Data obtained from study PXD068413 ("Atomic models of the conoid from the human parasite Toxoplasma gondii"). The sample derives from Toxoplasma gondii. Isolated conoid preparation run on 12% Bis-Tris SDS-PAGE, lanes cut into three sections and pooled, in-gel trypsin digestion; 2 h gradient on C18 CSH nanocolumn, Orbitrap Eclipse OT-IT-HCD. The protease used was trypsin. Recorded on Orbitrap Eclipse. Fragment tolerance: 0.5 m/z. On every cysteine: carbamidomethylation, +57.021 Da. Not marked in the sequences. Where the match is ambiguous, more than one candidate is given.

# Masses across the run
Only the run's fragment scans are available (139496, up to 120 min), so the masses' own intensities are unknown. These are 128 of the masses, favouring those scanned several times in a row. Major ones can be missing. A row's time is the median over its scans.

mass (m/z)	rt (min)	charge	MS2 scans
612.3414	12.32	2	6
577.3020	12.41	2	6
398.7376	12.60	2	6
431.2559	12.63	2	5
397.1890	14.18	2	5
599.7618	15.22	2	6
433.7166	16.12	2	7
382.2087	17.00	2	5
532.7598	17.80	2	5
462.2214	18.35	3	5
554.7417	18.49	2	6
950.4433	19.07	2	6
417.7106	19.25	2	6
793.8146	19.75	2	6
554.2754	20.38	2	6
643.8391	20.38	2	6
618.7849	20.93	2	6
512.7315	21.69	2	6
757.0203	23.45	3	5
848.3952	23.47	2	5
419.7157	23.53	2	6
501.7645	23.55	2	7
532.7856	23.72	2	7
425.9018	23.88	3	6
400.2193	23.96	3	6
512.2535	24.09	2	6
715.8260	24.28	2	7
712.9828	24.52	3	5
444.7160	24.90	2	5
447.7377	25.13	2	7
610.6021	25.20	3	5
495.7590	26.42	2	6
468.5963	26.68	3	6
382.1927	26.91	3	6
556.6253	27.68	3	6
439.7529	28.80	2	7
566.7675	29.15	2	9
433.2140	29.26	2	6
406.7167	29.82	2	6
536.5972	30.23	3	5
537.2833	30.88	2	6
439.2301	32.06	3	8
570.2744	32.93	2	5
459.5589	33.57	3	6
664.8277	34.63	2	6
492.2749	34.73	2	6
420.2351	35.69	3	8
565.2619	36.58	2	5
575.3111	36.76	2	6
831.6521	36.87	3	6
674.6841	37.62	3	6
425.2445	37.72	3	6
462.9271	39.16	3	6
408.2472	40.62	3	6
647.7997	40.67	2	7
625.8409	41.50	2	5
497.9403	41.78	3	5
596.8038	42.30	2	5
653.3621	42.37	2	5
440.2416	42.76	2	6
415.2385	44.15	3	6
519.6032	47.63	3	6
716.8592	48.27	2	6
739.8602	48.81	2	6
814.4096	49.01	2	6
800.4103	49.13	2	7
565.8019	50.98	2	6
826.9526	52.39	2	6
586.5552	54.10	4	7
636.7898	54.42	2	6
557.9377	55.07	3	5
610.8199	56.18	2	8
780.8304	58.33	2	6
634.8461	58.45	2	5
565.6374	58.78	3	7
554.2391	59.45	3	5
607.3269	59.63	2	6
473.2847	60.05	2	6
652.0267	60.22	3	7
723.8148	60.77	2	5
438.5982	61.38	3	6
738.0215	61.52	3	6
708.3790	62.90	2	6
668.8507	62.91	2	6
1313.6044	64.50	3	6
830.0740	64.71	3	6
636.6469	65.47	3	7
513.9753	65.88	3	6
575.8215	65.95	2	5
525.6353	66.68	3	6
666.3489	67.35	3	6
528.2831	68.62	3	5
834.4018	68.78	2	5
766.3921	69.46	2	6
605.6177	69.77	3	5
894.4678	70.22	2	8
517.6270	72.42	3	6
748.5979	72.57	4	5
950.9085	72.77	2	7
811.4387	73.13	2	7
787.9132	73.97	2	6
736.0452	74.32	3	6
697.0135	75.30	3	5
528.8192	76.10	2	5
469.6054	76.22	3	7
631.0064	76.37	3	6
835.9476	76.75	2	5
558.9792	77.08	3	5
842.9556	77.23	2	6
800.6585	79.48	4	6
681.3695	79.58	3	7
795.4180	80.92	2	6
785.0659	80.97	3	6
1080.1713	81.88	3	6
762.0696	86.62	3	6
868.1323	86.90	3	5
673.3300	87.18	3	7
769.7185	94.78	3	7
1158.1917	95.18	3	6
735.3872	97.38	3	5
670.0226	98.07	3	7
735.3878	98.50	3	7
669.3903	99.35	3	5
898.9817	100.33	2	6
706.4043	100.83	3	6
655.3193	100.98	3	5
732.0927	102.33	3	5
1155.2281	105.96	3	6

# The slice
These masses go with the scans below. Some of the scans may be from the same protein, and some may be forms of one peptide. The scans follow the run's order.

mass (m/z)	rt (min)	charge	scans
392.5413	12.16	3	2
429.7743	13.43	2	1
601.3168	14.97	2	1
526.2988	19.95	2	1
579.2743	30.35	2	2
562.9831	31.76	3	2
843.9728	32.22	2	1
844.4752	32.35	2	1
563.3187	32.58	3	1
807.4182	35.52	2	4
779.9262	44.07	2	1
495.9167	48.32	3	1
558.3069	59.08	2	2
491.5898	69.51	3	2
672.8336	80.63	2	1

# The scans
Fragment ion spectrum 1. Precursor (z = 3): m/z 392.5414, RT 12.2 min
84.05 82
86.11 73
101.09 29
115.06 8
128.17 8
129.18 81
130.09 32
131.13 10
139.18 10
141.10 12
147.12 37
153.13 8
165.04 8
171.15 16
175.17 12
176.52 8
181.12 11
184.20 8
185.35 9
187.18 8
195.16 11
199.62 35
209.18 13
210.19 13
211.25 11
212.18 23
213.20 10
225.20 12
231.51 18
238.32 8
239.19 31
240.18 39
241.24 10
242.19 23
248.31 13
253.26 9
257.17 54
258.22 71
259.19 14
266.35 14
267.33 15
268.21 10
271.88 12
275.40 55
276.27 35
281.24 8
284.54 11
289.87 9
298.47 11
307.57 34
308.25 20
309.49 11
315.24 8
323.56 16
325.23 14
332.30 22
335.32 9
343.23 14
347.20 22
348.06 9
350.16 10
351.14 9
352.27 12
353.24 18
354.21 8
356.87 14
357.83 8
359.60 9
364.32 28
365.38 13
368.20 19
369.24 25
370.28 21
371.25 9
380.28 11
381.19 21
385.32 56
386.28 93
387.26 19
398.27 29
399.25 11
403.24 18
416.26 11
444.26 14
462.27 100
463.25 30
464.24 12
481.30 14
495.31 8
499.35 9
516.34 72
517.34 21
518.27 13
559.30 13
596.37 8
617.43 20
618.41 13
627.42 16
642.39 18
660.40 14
Leading candidate: M(ox)KADPTLQQK (99%)
Protein: 60S ribosomal protein L18a (RPL18A, A0A125YSP5)
Assignments: 462.27 = b4+; 129.18 = y1-H2O+; 86.11 = immonium L/I; 516.34 = y4+; 258.22 = b2-H2O+ or y2-NH3+; 385.32 = y3-H2O+; 275.40 = y2+; 257.17 = y2-H2O+; 147.12 = y1+; 463.25 = b4+ isotope; 347.20 = b3+; 517.34 = y4+ isotope; 617.43 = y5+; 403.24 = y3+; 660.40 = b6+; 444.26 = b4-H2O+; 559.30 = b5+; 499.35 = y4-NH3+

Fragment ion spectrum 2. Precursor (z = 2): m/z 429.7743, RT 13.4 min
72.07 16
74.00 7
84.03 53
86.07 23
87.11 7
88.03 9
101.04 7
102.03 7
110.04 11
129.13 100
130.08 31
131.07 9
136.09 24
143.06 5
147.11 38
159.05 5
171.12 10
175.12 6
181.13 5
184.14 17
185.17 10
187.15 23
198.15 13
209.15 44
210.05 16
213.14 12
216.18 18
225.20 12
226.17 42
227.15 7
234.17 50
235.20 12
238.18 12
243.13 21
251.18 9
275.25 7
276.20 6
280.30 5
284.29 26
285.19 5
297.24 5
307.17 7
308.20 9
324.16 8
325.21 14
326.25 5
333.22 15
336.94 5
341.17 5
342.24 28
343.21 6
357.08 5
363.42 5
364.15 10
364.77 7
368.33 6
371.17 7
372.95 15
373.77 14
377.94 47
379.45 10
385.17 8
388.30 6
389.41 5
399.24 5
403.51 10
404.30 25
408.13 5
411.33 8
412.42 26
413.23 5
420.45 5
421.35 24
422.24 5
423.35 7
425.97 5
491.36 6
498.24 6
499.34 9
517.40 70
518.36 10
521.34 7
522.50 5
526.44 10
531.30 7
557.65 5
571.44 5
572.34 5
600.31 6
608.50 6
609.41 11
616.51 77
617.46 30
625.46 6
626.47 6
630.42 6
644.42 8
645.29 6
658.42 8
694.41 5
Leading candidate: NKVLAVSK (99%)
Protein: 60S ribosomal protein L18a (RPL18A, A0A125YSP5)
Assignments: 129.13 = y1-H2O+; 616.51 = y6+; 517.40 = y5+; 234.17 = y2+; 226.17 = b2-NH3+; 147.11 = y1+; 617.46 = y6+ isotope; 342.24 = b3+; 404.30 = y4+; 86.07 = immonium L/I; 243.13 = b2+; 216.18 = y2-H2O+; 72.07 = immonium V; 333.22 = y3+; 372.95 = y7++; 325.21 = b3-NH3+; 225.20 = b2-H2O+; 518.36 = y5+ isotope; 526.44 = b5+; 499.34 = y5-H2O+; 324.16 = b3-H2O+; 625.46 = b6+; 608.50 = b6-NH3+; 694.41 = b7-H2O+

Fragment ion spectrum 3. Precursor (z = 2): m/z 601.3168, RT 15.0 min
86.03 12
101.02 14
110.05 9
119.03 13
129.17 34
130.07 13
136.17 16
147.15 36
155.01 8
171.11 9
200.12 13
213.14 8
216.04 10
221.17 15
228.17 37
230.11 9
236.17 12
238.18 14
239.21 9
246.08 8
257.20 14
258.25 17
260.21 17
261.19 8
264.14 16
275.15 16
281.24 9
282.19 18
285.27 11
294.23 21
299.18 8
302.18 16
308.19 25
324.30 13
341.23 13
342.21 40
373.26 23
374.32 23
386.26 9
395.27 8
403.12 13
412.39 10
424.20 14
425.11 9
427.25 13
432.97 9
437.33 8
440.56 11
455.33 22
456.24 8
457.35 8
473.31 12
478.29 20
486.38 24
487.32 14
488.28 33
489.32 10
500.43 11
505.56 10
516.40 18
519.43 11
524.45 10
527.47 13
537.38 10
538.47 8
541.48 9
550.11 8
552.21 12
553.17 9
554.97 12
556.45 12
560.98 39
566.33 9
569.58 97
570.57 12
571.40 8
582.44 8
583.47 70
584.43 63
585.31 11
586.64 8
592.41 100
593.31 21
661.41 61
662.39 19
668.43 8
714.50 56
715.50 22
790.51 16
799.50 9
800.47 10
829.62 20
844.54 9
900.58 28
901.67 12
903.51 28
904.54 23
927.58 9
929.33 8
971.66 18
Against scan 1, this peptide measures about 26.02 Da heavier. The peaks in common include that scan's y1+, y2+ and y4+. Moved by the same mass: that scan's b3+ to 373.26, b4+ to 488.28.
Leading candidate: (ac)-MKADPTLQQK (95%)
Protein: 60S ribosomal protein L18a (RPL18A, A0A125YSP5)
Assignments: 592.41 = precursor-H2O++; 714.50 = y6+; 147.15 = y1+; 129.17 = y1-H2O+; 488.28 = b4+; 900.58 = y8+; 373.26 = b3+; 715.50 = y6+ isotope; 829.62 = y7+; 516.40 = y4+; 258.25 = y2-NH3+; 275.15 = y2+; 302.18 = b2+; 257.20 = y2-H2O+; 901.67 = y8+ isotope; 285.27 = b2-NH3+; 489.32 = b4+ isotope; 799.50 = b7+; 386.26 = y3-NH3+; 927.58 = b8+

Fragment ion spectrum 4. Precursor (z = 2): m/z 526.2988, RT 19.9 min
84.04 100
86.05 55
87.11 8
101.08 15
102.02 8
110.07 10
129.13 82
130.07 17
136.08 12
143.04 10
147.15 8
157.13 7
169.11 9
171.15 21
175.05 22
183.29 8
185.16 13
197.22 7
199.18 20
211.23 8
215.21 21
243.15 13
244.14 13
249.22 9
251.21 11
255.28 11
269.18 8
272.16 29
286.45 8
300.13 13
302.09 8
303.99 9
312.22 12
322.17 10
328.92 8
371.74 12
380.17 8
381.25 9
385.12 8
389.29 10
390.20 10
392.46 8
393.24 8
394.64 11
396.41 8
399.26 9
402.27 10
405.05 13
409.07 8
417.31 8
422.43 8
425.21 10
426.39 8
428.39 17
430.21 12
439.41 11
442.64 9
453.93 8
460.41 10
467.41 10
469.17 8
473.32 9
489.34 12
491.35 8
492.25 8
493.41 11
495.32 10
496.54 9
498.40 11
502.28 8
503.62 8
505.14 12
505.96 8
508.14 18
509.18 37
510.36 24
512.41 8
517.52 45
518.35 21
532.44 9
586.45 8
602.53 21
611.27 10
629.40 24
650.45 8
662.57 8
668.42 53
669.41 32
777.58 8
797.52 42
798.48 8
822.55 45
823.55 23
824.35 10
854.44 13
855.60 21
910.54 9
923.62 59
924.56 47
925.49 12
Leading candidate: KTGYLSLNR (85%)
Protein: Calmodulin (TGME49_251440, A0A125YTK9)
Assignments: 923.62 = y8+; 86.05 = immonium L/I; 822.55 = y7+; 517.52 = precursor-H2O++; 823.55 = y7+ isotope; 175.05 = y1+; 602.53 = y5+; 101.08 = a1+; 489.34 = y4+; 136.08 = immonium Y; 402.27 = y3+; 650.45 = b6+; 302.09 = y5++; 269.18 = b3-H2O+; 157.13 = y1-H2O+

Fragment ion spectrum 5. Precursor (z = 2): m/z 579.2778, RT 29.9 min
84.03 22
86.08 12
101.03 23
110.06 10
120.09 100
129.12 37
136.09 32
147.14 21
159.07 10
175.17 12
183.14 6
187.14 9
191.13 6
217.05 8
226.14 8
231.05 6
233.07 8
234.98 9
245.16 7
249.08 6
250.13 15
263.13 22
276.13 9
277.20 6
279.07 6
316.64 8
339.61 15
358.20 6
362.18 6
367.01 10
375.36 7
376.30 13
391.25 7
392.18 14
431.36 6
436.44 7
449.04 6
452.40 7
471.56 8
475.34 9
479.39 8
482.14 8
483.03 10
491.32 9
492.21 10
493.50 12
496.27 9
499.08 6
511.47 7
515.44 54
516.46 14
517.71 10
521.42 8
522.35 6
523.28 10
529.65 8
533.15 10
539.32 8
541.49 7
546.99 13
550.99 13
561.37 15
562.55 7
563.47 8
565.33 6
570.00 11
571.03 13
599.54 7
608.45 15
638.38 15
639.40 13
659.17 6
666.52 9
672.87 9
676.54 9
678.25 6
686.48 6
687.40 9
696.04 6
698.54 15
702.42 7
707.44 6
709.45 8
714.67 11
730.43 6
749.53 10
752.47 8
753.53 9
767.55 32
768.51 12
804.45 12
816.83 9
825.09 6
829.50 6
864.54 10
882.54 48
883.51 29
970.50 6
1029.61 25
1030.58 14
Leading candidate: GAFDEFDTKK (99%)
Protein: Calmodulin (TGME49_251440, A0A125YTK9)
Assignments: 120.09 = immonium F; 515.44 = y8++; 882.54 = y7+; 129.12 = b2+; 767.55 = y6+; 1029.61 = y8+; 147.14 = y1+; 638.38 = y5+; 1030.58 = y8+ isotope; 376.30 = y3+; 550.99 = y9++; 768.51 = y6+ isotope; 864.54 = y7-H2O+; 491.32 = y4+; 276.13 = b3+; 391.25 = b4+

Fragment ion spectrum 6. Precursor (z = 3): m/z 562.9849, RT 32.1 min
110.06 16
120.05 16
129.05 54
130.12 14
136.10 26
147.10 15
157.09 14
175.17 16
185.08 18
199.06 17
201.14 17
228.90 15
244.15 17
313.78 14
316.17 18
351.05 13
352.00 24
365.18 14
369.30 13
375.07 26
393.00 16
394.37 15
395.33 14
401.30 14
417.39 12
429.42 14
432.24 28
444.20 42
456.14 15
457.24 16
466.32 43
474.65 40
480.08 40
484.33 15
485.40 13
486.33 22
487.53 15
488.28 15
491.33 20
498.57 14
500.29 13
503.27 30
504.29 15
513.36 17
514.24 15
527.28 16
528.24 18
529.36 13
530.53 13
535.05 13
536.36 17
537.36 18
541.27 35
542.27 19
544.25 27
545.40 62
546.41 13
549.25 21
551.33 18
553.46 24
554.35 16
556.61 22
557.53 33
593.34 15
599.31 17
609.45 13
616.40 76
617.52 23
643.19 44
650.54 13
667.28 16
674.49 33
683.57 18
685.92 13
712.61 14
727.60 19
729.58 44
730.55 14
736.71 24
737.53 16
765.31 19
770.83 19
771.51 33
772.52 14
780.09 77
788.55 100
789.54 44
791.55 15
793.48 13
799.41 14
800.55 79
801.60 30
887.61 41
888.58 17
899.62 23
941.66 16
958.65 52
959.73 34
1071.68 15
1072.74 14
Leading candidate: KSTGEILAVNEIREK (99%)
Protein: 60S ribosomal protein L18a (RPL18A, A0A125YSP5)
Assignments: 788.55 = y6+; 800.55 = b8+; 780.09 = y14++; 616.40 = b6+; 545.40 = y4+; 958.65 = y8+; 729.58 = b7+; 789.54 = y6+ isotope; 444.20 = y7++; 887.61 = y7+; 480.08 = y8++; 959.73 = y8+ isotope; 674.49 = y5+; 503.27 = b5+; 801.60 = b8+ isotope; 736.71 = y13++; 617.52 = b6+ isotope; 899.62 = b9+; 486.33 = b5-NH3+; 888.58 = y7+ isotope; 536.36 = y9++; 1071.68 = y9+; 730.55 = b7+ isotope; 685.92 = y12++; 546.41 = y4+ isotope

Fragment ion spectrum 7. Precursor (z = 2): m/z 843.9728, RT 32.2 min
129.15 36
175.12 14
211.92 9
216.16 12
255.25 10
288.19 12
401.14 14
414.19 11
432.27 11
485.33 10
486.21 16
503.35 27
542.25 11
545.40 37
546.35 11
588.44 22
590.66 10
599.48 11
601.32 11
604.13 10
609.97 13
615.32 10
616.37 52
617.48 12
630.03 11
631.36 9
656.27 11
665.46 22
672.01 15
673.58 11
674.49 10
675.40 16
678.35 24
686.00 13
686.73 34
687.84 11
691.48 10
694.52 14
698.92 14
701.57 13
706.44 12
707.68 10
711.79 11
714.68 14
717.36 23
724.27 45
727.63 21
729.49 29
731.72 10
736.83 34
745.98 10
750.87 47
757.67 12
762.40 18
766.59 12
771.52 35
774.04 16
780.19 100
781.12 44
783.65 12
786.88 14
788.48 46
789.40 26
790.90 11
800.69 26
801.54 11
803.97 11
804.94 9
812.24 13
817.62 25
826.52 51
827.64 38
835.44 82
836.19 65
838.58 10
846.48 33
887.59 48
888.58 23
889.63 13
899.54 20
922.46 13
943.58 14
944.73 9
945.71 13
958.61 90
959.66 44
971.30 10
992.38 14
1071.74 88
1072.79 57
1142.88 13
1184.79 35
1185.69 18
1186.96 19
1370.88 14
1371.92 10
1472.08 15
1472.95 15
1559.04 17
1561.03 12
Same neutral mass as scan 6, at another charge and at about the same time. Recurring here: scan 6's y5+, y6+, y7+, y8+, y9+, y12++, y13++ and y14++.
Leading candidate: KSTGEILAVNEIREK (99%)
Protein: 60S ribosomal protein L18a (RPL18A, A0A125YSP5)
Assignments: 780.19 = y14++; 958.61 = y8+; 1071.74 = y9+; 835.44 = precursor-H2O++; 1072.79 = y9+ isotope; 616.37 = b6+; 887.59 = y7+; 788.48 = y6+; 959.66 = y8+ isotope; 545.40 = y4+; 129.15 = y1-H2O+; 1184.79 = y10+; 736.83 = y13++; 729.49 = b7+; 503.35 = b5+; 789.40 = y6+ isotope; 888.58 = y7+ isotope; 588.44 = a6+; 899.54 = b9+; 1185.69 = y10+ isotope; 1559.04 = y14+; 486.21 = b5-NH3+; 1370.88 = y12+; 686.00 = y12++; 216.16 = b2+; 617.48 = b6+ isotope; 432.27 = y3+; 546.35 = y4+ isotope; 485.33 = b5-H2O+; 1371.92 = y12+ isotope; 674.49 = y5+

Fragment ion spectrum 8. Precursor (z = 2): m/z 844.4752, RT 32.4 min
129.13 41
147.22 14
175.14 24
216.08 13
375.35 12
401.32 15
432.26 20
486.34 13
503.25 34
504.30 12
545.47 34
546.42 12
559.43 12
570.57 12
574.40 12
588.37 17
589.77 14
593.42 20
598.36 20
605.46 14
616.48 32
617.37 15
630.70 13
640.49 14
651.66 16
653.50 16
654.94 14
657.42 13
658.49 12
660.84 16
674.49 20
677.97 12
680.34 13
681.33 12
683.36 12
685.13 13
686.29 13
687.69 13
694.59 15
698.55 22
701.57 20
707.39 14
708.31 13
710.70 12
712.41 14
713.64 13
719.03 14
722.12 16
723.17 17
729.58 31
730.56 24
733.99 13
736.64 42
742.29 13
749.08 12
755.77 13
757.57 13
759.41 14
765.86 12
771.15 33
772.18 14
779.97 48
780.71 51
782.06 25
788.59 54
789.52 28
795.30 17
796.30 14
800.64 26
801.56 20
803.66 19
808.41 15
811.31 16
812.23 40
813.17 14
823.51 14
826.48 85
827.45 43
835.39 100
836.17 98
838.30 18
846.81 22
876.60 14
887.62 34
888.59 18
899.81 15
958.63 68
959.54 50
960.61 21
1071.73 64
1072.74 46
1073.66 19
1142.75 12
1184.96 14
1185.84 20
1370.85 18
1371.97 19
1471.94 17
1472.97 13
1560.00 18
Leading candidate: KSTGEILAVNEIREK with an M+1 precursor (99%)
Protein: 60S ribosomal protein L18a (RPL18A, A0A125YSP5)
Assignments: 835.39 = precursor-H2O++; 958.63 = y8+; 1071.73 = y9+; 788.59 = y6+; 959.54 = y8+ isotope; 779.97 = y14++; 1072.74 = y9+ isotope; 736.64 = y13++; 129.13 = y1-H2O+; 887.62 = y7+; 545.47 = y4+; 503.25 = b5+; 771.15 = b14++ or y14-H2O++; 616.48 = b6+; 729.58 = b7+; 789.52 = y6+ isotope; 800.64 = b8+; 432.26 = y3+; 598.36 = b6-H2O+; 701.57 = a7+; 674.49 = y5+; 1371.97 = y12+ isotope; 888.59 = y7+ isotope; 1370.85 = y12+; 588.37 = a6+; 1471.94 = y13+; 617.37 = b6+ isotope; 712.41 = b7-NH3+; 1184.96 = y10+; 147.22 = y1+; 657.42 = y11++ or y5-NH3+; 486.34 = b5-NH3+; 1472.97 = y13+ isotope; 546.42 = y4+ isotope; 1142.75 = b11+; 504.30 = b5+ isotope

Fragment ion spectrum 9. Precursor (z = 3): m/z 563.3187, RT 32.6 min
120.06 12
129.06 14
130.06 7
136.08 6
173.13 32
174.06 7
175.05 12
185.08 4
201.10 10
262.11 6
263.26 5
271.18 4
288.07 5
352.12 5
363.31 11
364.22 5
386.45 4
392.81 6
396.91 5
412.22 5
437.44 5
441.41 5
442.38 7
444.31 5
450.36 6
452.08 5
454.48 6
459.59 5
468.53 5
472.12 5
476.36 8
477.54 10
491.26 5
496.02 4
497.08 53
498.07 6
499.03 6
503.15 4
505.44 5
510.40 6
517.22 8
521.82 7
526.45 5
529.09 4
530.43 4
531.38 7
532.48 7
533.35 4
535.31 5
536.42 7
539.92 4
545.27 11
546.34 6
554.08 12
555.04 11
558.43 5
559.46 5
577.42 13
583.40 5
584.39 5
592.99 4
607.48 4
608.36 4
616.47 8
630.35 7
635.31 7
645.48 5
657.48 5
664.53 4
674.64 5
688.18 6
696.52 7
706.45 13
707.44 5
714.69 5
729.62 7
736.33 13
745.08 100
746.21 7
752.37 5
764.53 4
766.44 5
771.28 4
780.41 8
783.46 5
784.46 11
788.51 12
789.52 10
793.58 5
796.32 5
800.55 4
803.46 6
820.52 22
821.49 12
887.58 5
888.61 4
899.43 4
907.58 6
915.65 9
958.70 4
Leading candidate: KSTGEILAVNEIREK with an M+1 precursor (99%)
Protein: 60S ribosomal protein L18a (RPL18A, A0A125YSP5)
Assignments: 129.06 = y1-H2O+; 706.45 = b13++; 736.33 = y13++; 788.51 = y6+; 545.27 = y4+; 780.41 = y14++; 616.47 = b6+; 729.62 = b7+; 887.58 = y7+; 800.55 = b8+; 958.70 = y8+

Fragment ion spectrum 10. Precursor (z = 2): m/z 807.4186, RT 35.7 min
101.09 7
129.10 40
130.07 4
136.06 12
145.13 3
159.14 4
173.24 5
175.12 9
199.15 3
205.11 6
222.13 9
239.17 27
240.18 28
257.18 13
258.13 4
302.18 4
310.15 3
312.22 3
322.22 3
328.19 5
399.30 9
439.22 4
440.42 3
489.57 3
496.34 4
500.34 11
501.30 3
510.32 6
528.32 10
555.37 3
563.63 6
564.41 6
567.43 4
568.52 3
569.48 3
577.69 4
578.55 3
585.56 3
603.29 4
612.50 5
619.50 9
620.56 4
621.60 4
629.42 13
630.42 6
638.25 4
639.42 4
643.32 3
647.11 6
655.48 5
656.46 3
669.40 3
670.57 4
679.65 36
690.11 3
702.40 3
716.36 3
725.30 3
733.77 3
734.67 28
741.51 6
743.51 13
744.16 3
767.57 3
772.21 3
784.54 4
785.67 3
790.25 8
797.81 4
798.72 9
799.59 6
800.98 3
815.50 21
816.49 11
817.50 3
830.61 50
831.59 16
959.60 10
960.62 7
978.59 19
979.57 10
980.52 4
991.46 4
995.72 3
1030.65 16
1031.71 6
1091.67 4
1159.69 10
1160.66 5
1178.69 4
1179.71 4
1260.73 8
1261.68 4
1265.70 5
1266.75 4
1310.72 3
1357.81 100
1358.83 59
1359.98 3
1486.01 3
Leading candidate: KQPTEAEPNPSLFR (99%)
Protein: 60S ribosomal protein L18a (RPL18A, A0A125YSP5)
Assignments: 1357.81 = y12+; 1358.83 = y12+ isotope; 830.61 = y7+; 679.65 = y12++; 240.18 = b2-NH3+; 734.67 = y13-H2O++; 239.17 = b2-H2O+; 978.59 = b9-NH3+; 831.59 = y7+ isotope; 1030.65 = y9+; 257.18 = b2+; 743.51 = y13++; 1159.69 = y10+; 959.60 = y8+; 979.57 = b9-NH3+ isotope; 798.72 = precursor-H2O++; 619.50 = y5+; 175.12 = y1+; 1260.73 = y11+; 960.62 = y8+ isotope; 1031.71 = y9+ isotope; 655.48 = b6+; 1160.66 = y10+ isotope; 1179.71 = b11+; 620.56 = y5+ isotope; 784.54 = b7+; 1261.68 = y11+ isotope; 567.43 = b5-NH3+; 322.22 = y2+; 995.72 = b9+

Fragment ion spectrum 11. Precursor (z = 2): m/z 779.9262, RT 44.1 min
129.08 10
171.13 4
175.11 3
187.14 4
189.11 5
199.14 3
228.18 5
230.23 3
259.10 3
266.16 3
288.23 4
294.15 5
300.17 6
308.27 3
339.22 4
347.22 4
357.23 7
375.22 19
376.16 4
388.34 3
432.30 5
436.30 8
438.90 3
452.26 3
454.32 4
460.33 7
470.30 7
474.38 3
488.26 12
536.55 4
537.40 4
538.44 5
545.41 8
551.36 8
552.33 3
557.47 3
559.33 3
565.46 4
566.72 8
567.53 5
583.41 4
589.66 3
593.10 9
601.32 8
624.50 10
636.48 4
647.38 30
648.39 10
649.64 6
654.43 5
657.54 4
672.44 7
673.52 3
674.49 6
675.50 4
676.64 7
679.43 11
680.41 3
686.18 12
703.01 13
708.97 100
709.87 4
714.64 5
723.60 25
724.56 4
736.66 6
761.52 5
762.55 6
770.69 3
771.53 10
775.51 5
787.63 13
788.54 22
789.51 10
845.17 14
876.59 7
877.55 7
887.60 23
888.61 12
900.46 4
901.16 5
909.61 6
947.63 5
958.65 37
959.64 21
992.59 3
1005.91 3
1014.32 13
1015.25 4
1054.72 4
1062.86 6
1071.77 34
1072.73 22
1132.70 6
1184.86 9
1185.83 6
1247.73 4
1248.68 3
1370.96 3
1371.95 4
Relative to scan 7, this peptide measures about 128.09 Da lighter. Recurring here: that scan's y4+, y5+, y6+, y7+, y8+, y9+, y10+ and y12++. Moved by the same mass: scan 7's b5+ to 375.22 (b4+ here), b6+ to 488.26 (b5+ here), b7+ to 601.32 (b6+ here).
Leading candidate: STGEILAVNEIREK (99%)
Protein: 60S ribosomal protein L18a (RPL18A, A0A125YSP5)
Assignments: 958.65 = y8+; 1071.77 = y9+; 887.60 = y7+; 788.54 = y6+; 1072.73 = y9+ isotope; 959.64 = y8+ isotope; 375.22 = b4+; 888.61 = y7+ isotope; 686.18 = y12++; 488.26 = b5+; 789.51 = y6+ isotope; 593.10 = y10++; 1184.86 = y10+; 601.32 = b6+; 545.41 = y4+; 470.30 = b5-H2O+; 357.23 = b4-H2O+; 460.33 = a5+; 672.44 = b7+; 1185.83 = y10+ isotope; 674.49 = y5+; 432.30 = y3+; 654.43 = b7-H2O+; 189.11 = b2+; 228.18 = b3-H2O+; 583.41 = b6-H2O+; 347.22 = a4+; 171.13 = b2-H2O+; 376.16 = b4+ isotope; 1054.72 = y9-NH3+; 673.52 = b7+ isotope

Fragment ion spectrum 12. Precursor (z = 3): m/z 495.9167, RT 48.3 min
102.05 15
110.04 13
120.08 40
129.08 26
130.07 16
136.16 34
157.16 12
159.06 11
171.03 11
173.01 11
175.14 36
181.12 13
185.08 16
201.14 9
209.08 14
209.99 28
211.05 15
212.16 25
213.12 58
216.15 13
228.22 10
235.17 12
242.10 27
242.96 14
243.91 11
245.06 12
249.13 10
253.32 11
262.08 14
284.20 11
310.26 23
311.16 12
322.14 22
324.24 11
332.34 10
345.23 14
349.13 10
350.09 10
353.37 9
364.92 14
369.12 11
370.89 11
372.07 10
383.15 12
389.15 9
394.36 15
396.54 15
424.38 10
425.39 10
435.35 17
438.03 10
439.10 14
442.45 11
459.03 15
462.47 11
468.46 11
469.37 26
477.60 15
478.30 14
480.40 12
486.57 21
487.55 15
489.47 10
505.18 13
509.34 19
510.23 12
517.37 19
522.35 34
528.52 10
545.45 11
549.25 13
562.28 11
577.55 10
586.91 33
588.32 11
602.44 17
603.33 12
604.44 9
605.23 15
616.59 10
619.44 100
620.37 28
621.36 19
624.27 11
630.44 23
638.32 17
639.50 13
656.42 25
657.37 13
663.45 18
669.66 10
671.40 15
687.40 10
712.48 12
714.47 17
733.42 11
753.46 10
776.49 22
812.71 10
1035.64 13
Compared with scan 10, this peptide measures about 128.09 Da lighter. Recurring here: scan 10's y1+, y2+ and y5+.
Leading candidate: QPTEAEPNPSLFR (99%)
Protein: 60S ribosomal protein L18a (RPL18A, A0A125YSP5)
Assignments: 619.44 = y5+; 120.08 = immonium F; 175.14 = y1+; 522.35 = y4+; 620.37 = y5+ isotope; 656.42 = b6+ or b12++; 322.14 = y2+; 435.35 = y3+; 480.40 = y8++; 157.16 = y1-H2O+; 733.42 = y6+; 753.46 = b7+

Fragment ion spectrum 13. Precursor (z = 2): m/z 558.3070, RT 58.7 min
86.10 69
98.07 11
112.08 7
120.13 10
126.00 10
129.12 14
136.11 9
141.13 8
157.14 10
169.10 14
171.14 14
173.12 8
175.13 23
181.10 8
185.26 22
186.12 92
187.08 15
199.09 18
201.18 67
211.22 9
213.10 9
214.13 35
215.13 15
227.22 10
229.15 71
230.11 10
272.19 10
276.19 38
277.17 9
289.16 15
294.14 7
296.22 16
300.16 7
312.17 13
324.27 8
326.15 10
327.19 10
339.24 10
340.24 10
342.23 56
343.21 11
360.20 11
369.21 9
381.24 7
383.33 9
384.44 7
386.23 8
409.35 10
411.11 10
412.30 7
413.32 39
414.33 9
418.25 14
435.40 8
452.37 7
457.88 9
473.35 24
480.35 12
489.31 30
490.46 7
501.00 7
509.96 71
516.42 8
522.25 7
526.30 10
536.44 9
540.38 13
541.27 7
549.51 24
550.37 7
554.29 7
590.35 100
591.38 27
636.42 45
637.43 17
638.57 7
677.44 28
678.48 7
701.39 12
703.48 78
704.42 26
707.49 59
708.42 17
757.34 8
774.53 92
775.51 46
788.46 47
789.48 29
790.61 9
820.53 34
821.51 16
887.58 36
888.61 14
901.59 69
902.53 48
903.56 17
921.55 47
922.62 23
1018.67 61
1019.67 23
Leading candidate: DLLAITAENR (99%)
Protein: Calmodulin (TGME49_251440, A0A125YTK9)
Assignments: 590.35 = y5+; 774.53 = y7+; 703.48 = y6+; 229.15 = b2+; 86.10 = immonium L/I; 201.18 = a2+; 342.23 = b3+; 775.51 = y7+ isotope; 413.32 = b4+; 887.58 = y8+; 489.31 = y4+; 591.38 = y5+ isotope; 704.42 = y6+ isotope; 549.51 = precursor-H2O++; 175.13 = y1+; 289.16 = y2+; 888.61 = y8+ isotope; 418.25 = y3+; 157.14 = y1-H2O+; 272.19 = y2-NH3+; 526.30 = b5+; 211.22 = b2-H2O+; 414.33 = b4+ isotope; 324.27 = b3-H2O+; 435.40 = y8-H2O++; 501.00 = y9++; 490.46 = y4+ isotope

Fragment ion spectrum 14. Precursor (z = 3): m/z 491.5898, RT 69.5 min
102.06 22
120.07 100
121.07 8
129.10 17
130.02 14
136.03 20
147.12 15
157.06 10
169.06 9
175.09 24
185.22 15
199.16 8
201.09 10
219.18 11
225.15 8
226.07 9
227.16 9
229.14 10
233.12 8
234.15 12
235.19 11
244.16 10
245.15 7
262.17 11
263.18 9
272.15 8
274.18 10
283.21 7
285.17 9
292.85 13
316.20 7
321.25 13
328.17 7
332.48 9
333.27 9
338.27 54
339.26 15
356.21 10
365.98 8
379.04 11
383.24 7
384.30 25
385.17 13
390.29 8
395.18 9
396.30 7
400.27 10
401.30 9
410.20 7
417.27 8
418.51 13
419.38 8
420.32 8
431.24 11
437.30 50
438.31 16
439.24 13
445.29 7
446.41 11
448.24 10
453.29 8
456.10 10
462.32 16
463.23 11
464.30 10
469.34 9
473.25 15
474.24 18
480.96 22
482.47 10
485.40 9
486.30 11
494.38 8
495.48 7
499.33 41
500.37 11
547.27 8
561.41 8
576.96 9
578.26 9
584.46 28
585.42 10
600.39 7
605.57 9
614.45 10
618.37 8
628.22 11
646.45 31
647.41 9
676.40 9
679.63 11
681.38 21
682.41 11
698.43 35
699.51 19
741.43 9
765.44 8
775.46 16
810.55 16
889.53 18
Leading candidate: KGVVDFENFVYR (99%)
Protein: Calmodulin (TGME49_251440, A0A125YTK9)
Assignments: 120.07 = immonium F; 338.27 = y2+; 437.30 = y3+; 499.33 = b5+; 698.43 = y5+; 646.45 = b6+; 584.46 = y4+; 384.30 = b4+; 175.09 = y1+; 681.38 = y5-NH3+; 699.51 = y5+ isotope; 889.53 = b8+; 775.46 = b7+; 438.31 = y3+ isotope; 321.25 = y2-NH3+; 682.41 = y5-NH3+ isotope; 500.37 = b5+ isotope; 585.42 = y4+ isotope; 285.17 = b3+; 647.41 = b6+ isotope; 420.32 = y3-NH3+; 445.29 = b8++

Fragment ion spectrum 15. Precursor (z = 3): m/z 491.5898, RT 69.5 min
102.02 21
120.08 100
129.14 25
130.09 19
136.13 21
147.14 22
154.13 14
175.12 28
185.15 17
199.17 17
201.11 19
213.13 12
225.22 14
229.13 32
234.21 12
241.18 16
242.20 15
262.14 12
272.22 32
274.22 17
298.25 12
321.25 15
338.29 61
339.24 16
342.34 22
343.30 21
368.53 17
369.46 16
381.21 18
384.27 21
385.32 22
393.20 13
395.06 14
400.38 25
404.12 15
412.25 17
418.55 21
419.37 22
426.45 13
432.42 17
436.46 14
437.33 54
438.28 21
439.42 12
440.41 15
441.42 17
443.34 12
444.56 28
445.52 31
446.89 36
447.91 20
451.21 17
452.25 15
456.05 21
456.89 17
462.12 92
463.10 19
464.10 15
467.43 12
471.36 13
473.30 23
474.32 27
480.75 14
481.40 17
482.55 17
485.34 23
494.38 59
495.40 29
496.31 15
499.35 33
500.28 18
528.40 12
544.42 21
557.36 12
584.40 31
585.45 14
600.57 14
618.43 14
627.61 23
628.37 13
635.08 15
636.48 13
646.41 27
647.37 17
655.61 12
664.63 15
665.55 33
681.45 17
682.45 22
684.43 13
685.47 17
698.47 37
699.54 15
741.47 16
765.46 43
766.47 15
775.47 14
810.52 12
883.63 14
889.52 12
The same precursor as scan 14 and at about the same time. Recurring here: that scan's b7+, b8+, b8++, y1+, y2+, y3+, y4+ and y5+.
Leading candidate: KGVVDFENFVYR (99%)
Protein: Calmodulin (TGME49_251440, A0A125YTK9)
Assignments: 120.08 = immonium F; 338.29 = y2+; 437.33 = y3+; 698.47 = y5+; 499.35 = b5+; 584.40 = y4+; 445.52 = b8++; 175.12 = y1+; 646.41 = b6+; 136.13 = immonium Y; 438.28 = y3+ isotope; 384.27 = b4+; 681.45 = y5-NH3+; 699.54 = y5+ isotope; 321.25 = y2-NH3+; 775.47 = b7+; 585.45 = y4+ isotope; 889.52 = b8+

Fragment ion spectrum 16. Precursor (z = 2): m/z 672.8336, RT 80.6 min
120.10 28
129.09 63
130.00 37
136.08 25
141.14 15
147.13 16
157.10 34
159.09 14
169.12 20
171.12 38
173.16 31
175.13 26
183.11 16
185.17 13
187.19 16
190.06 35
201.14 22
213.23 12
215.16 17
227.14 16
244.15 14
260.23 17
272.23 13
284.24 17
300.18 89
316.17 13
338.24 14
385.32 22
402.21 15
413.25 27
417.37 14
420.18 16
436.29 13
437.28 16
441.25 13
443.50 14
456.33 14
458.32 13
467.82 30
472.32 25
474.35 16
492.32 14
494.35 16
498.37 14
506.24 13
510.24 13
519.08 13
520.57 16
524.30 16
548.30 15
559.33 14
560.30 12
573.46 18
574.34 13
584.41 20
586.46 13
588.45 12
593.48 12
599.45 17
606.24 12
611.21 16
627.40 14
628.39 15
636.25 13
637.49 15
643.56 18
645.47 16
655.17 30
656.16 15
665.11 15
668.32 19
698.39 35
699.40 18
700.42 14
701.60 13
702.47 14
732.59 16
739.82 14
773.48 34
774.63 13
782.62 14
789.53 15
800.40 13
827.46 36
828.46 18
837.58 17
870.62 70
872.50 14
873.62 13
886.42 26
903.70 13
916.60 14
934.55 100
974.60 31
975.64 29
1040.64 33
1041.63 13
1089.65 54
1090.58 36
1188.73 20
Against scan 14, this peptide measures about 128.09 Da lighter. Recurring here: that scan's y1+, y2+, y3+, y4+ and y5+. Shifted by that mass: that scan's b3+ to 157.10 (b2+ here).
Leading candidate: GVVDFENFVYR (99%)
Protein: Calmodulin (TGME49_251440, A0A125YTK9)
Assignments: 129.09 = a2+; 1089.65 = y8+; 827.46 = y6+; 1090.58 = y8+ isotope; 698.39 = y5+; 157.10 = b2+; 974.60 = y7+; 120.10 = immonium F; 175.13 = y1+; 136.08 = immonium Y; 1188.73 = y9+; 584.41 = y4+; 828.46 = y6+ isotope; 699.40 = y5+ isotope; 437.28 = y3+; 338.24 = y2+

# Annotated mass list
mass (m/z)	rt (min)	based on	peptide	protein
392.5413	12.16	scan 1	M(ox)KADPTLQQK	RPL18A
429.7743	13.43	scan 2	NKVLAVSK	RPL18A
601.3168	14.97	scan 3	(ac)-MKADPTLQQK	RPL18A
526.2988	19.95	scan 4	KTGYLSLNR	Calmodulin (A0A125YTK9)
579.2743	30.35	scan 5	GAFDEFDTKK	Calmodulin (A0A125YTK9)
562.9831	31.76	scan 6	KSTGEILAVNEIREK	RPL18A
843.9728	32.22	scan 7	KSTGEILAVNEIREK	RPL18A
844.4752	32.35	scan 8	KSTGEILAVNEIREK with an M+1 precursor	RPL18A
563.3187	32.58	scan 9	KSTGEILAVNEIREK with an M+1 precursor	RPL18A
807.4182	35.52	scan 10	KQPTEAEPNPSLFR	RPL18A
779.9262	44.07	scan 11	STGEILAVNEIREK	RPL18A
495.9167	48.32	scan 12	QPTEAEPNPSLFR	RPL18A
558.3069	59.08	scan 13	DLLAITAENR	Calmodulin (A0A125YTK9)
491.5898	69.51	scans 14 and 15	KGVVDFENFVYR	Calmodulin (A0A125YTK9)
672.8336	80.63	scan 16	GVVDFENFVYR	Calmodulin (A0A125YTK9)

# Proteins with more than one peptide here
- Scans 1, 2, 3, 6, 7, 8, 9, 10, 11 and 12: 6 peptides of 60S ribosomal protein L18a (RPL18A, A0A125YSP5). These scans cover residues 1-10, 20-33, 40-47 and 60-74 of its 183 residues.
- Scans 4, 5, 13, 14, 15 and 16: 5 peptides of Calmodulin (TGME49_251440, A0A125YTK9). These scans cover residues 18-35, 51-60 and 138-149 of its 153 residues.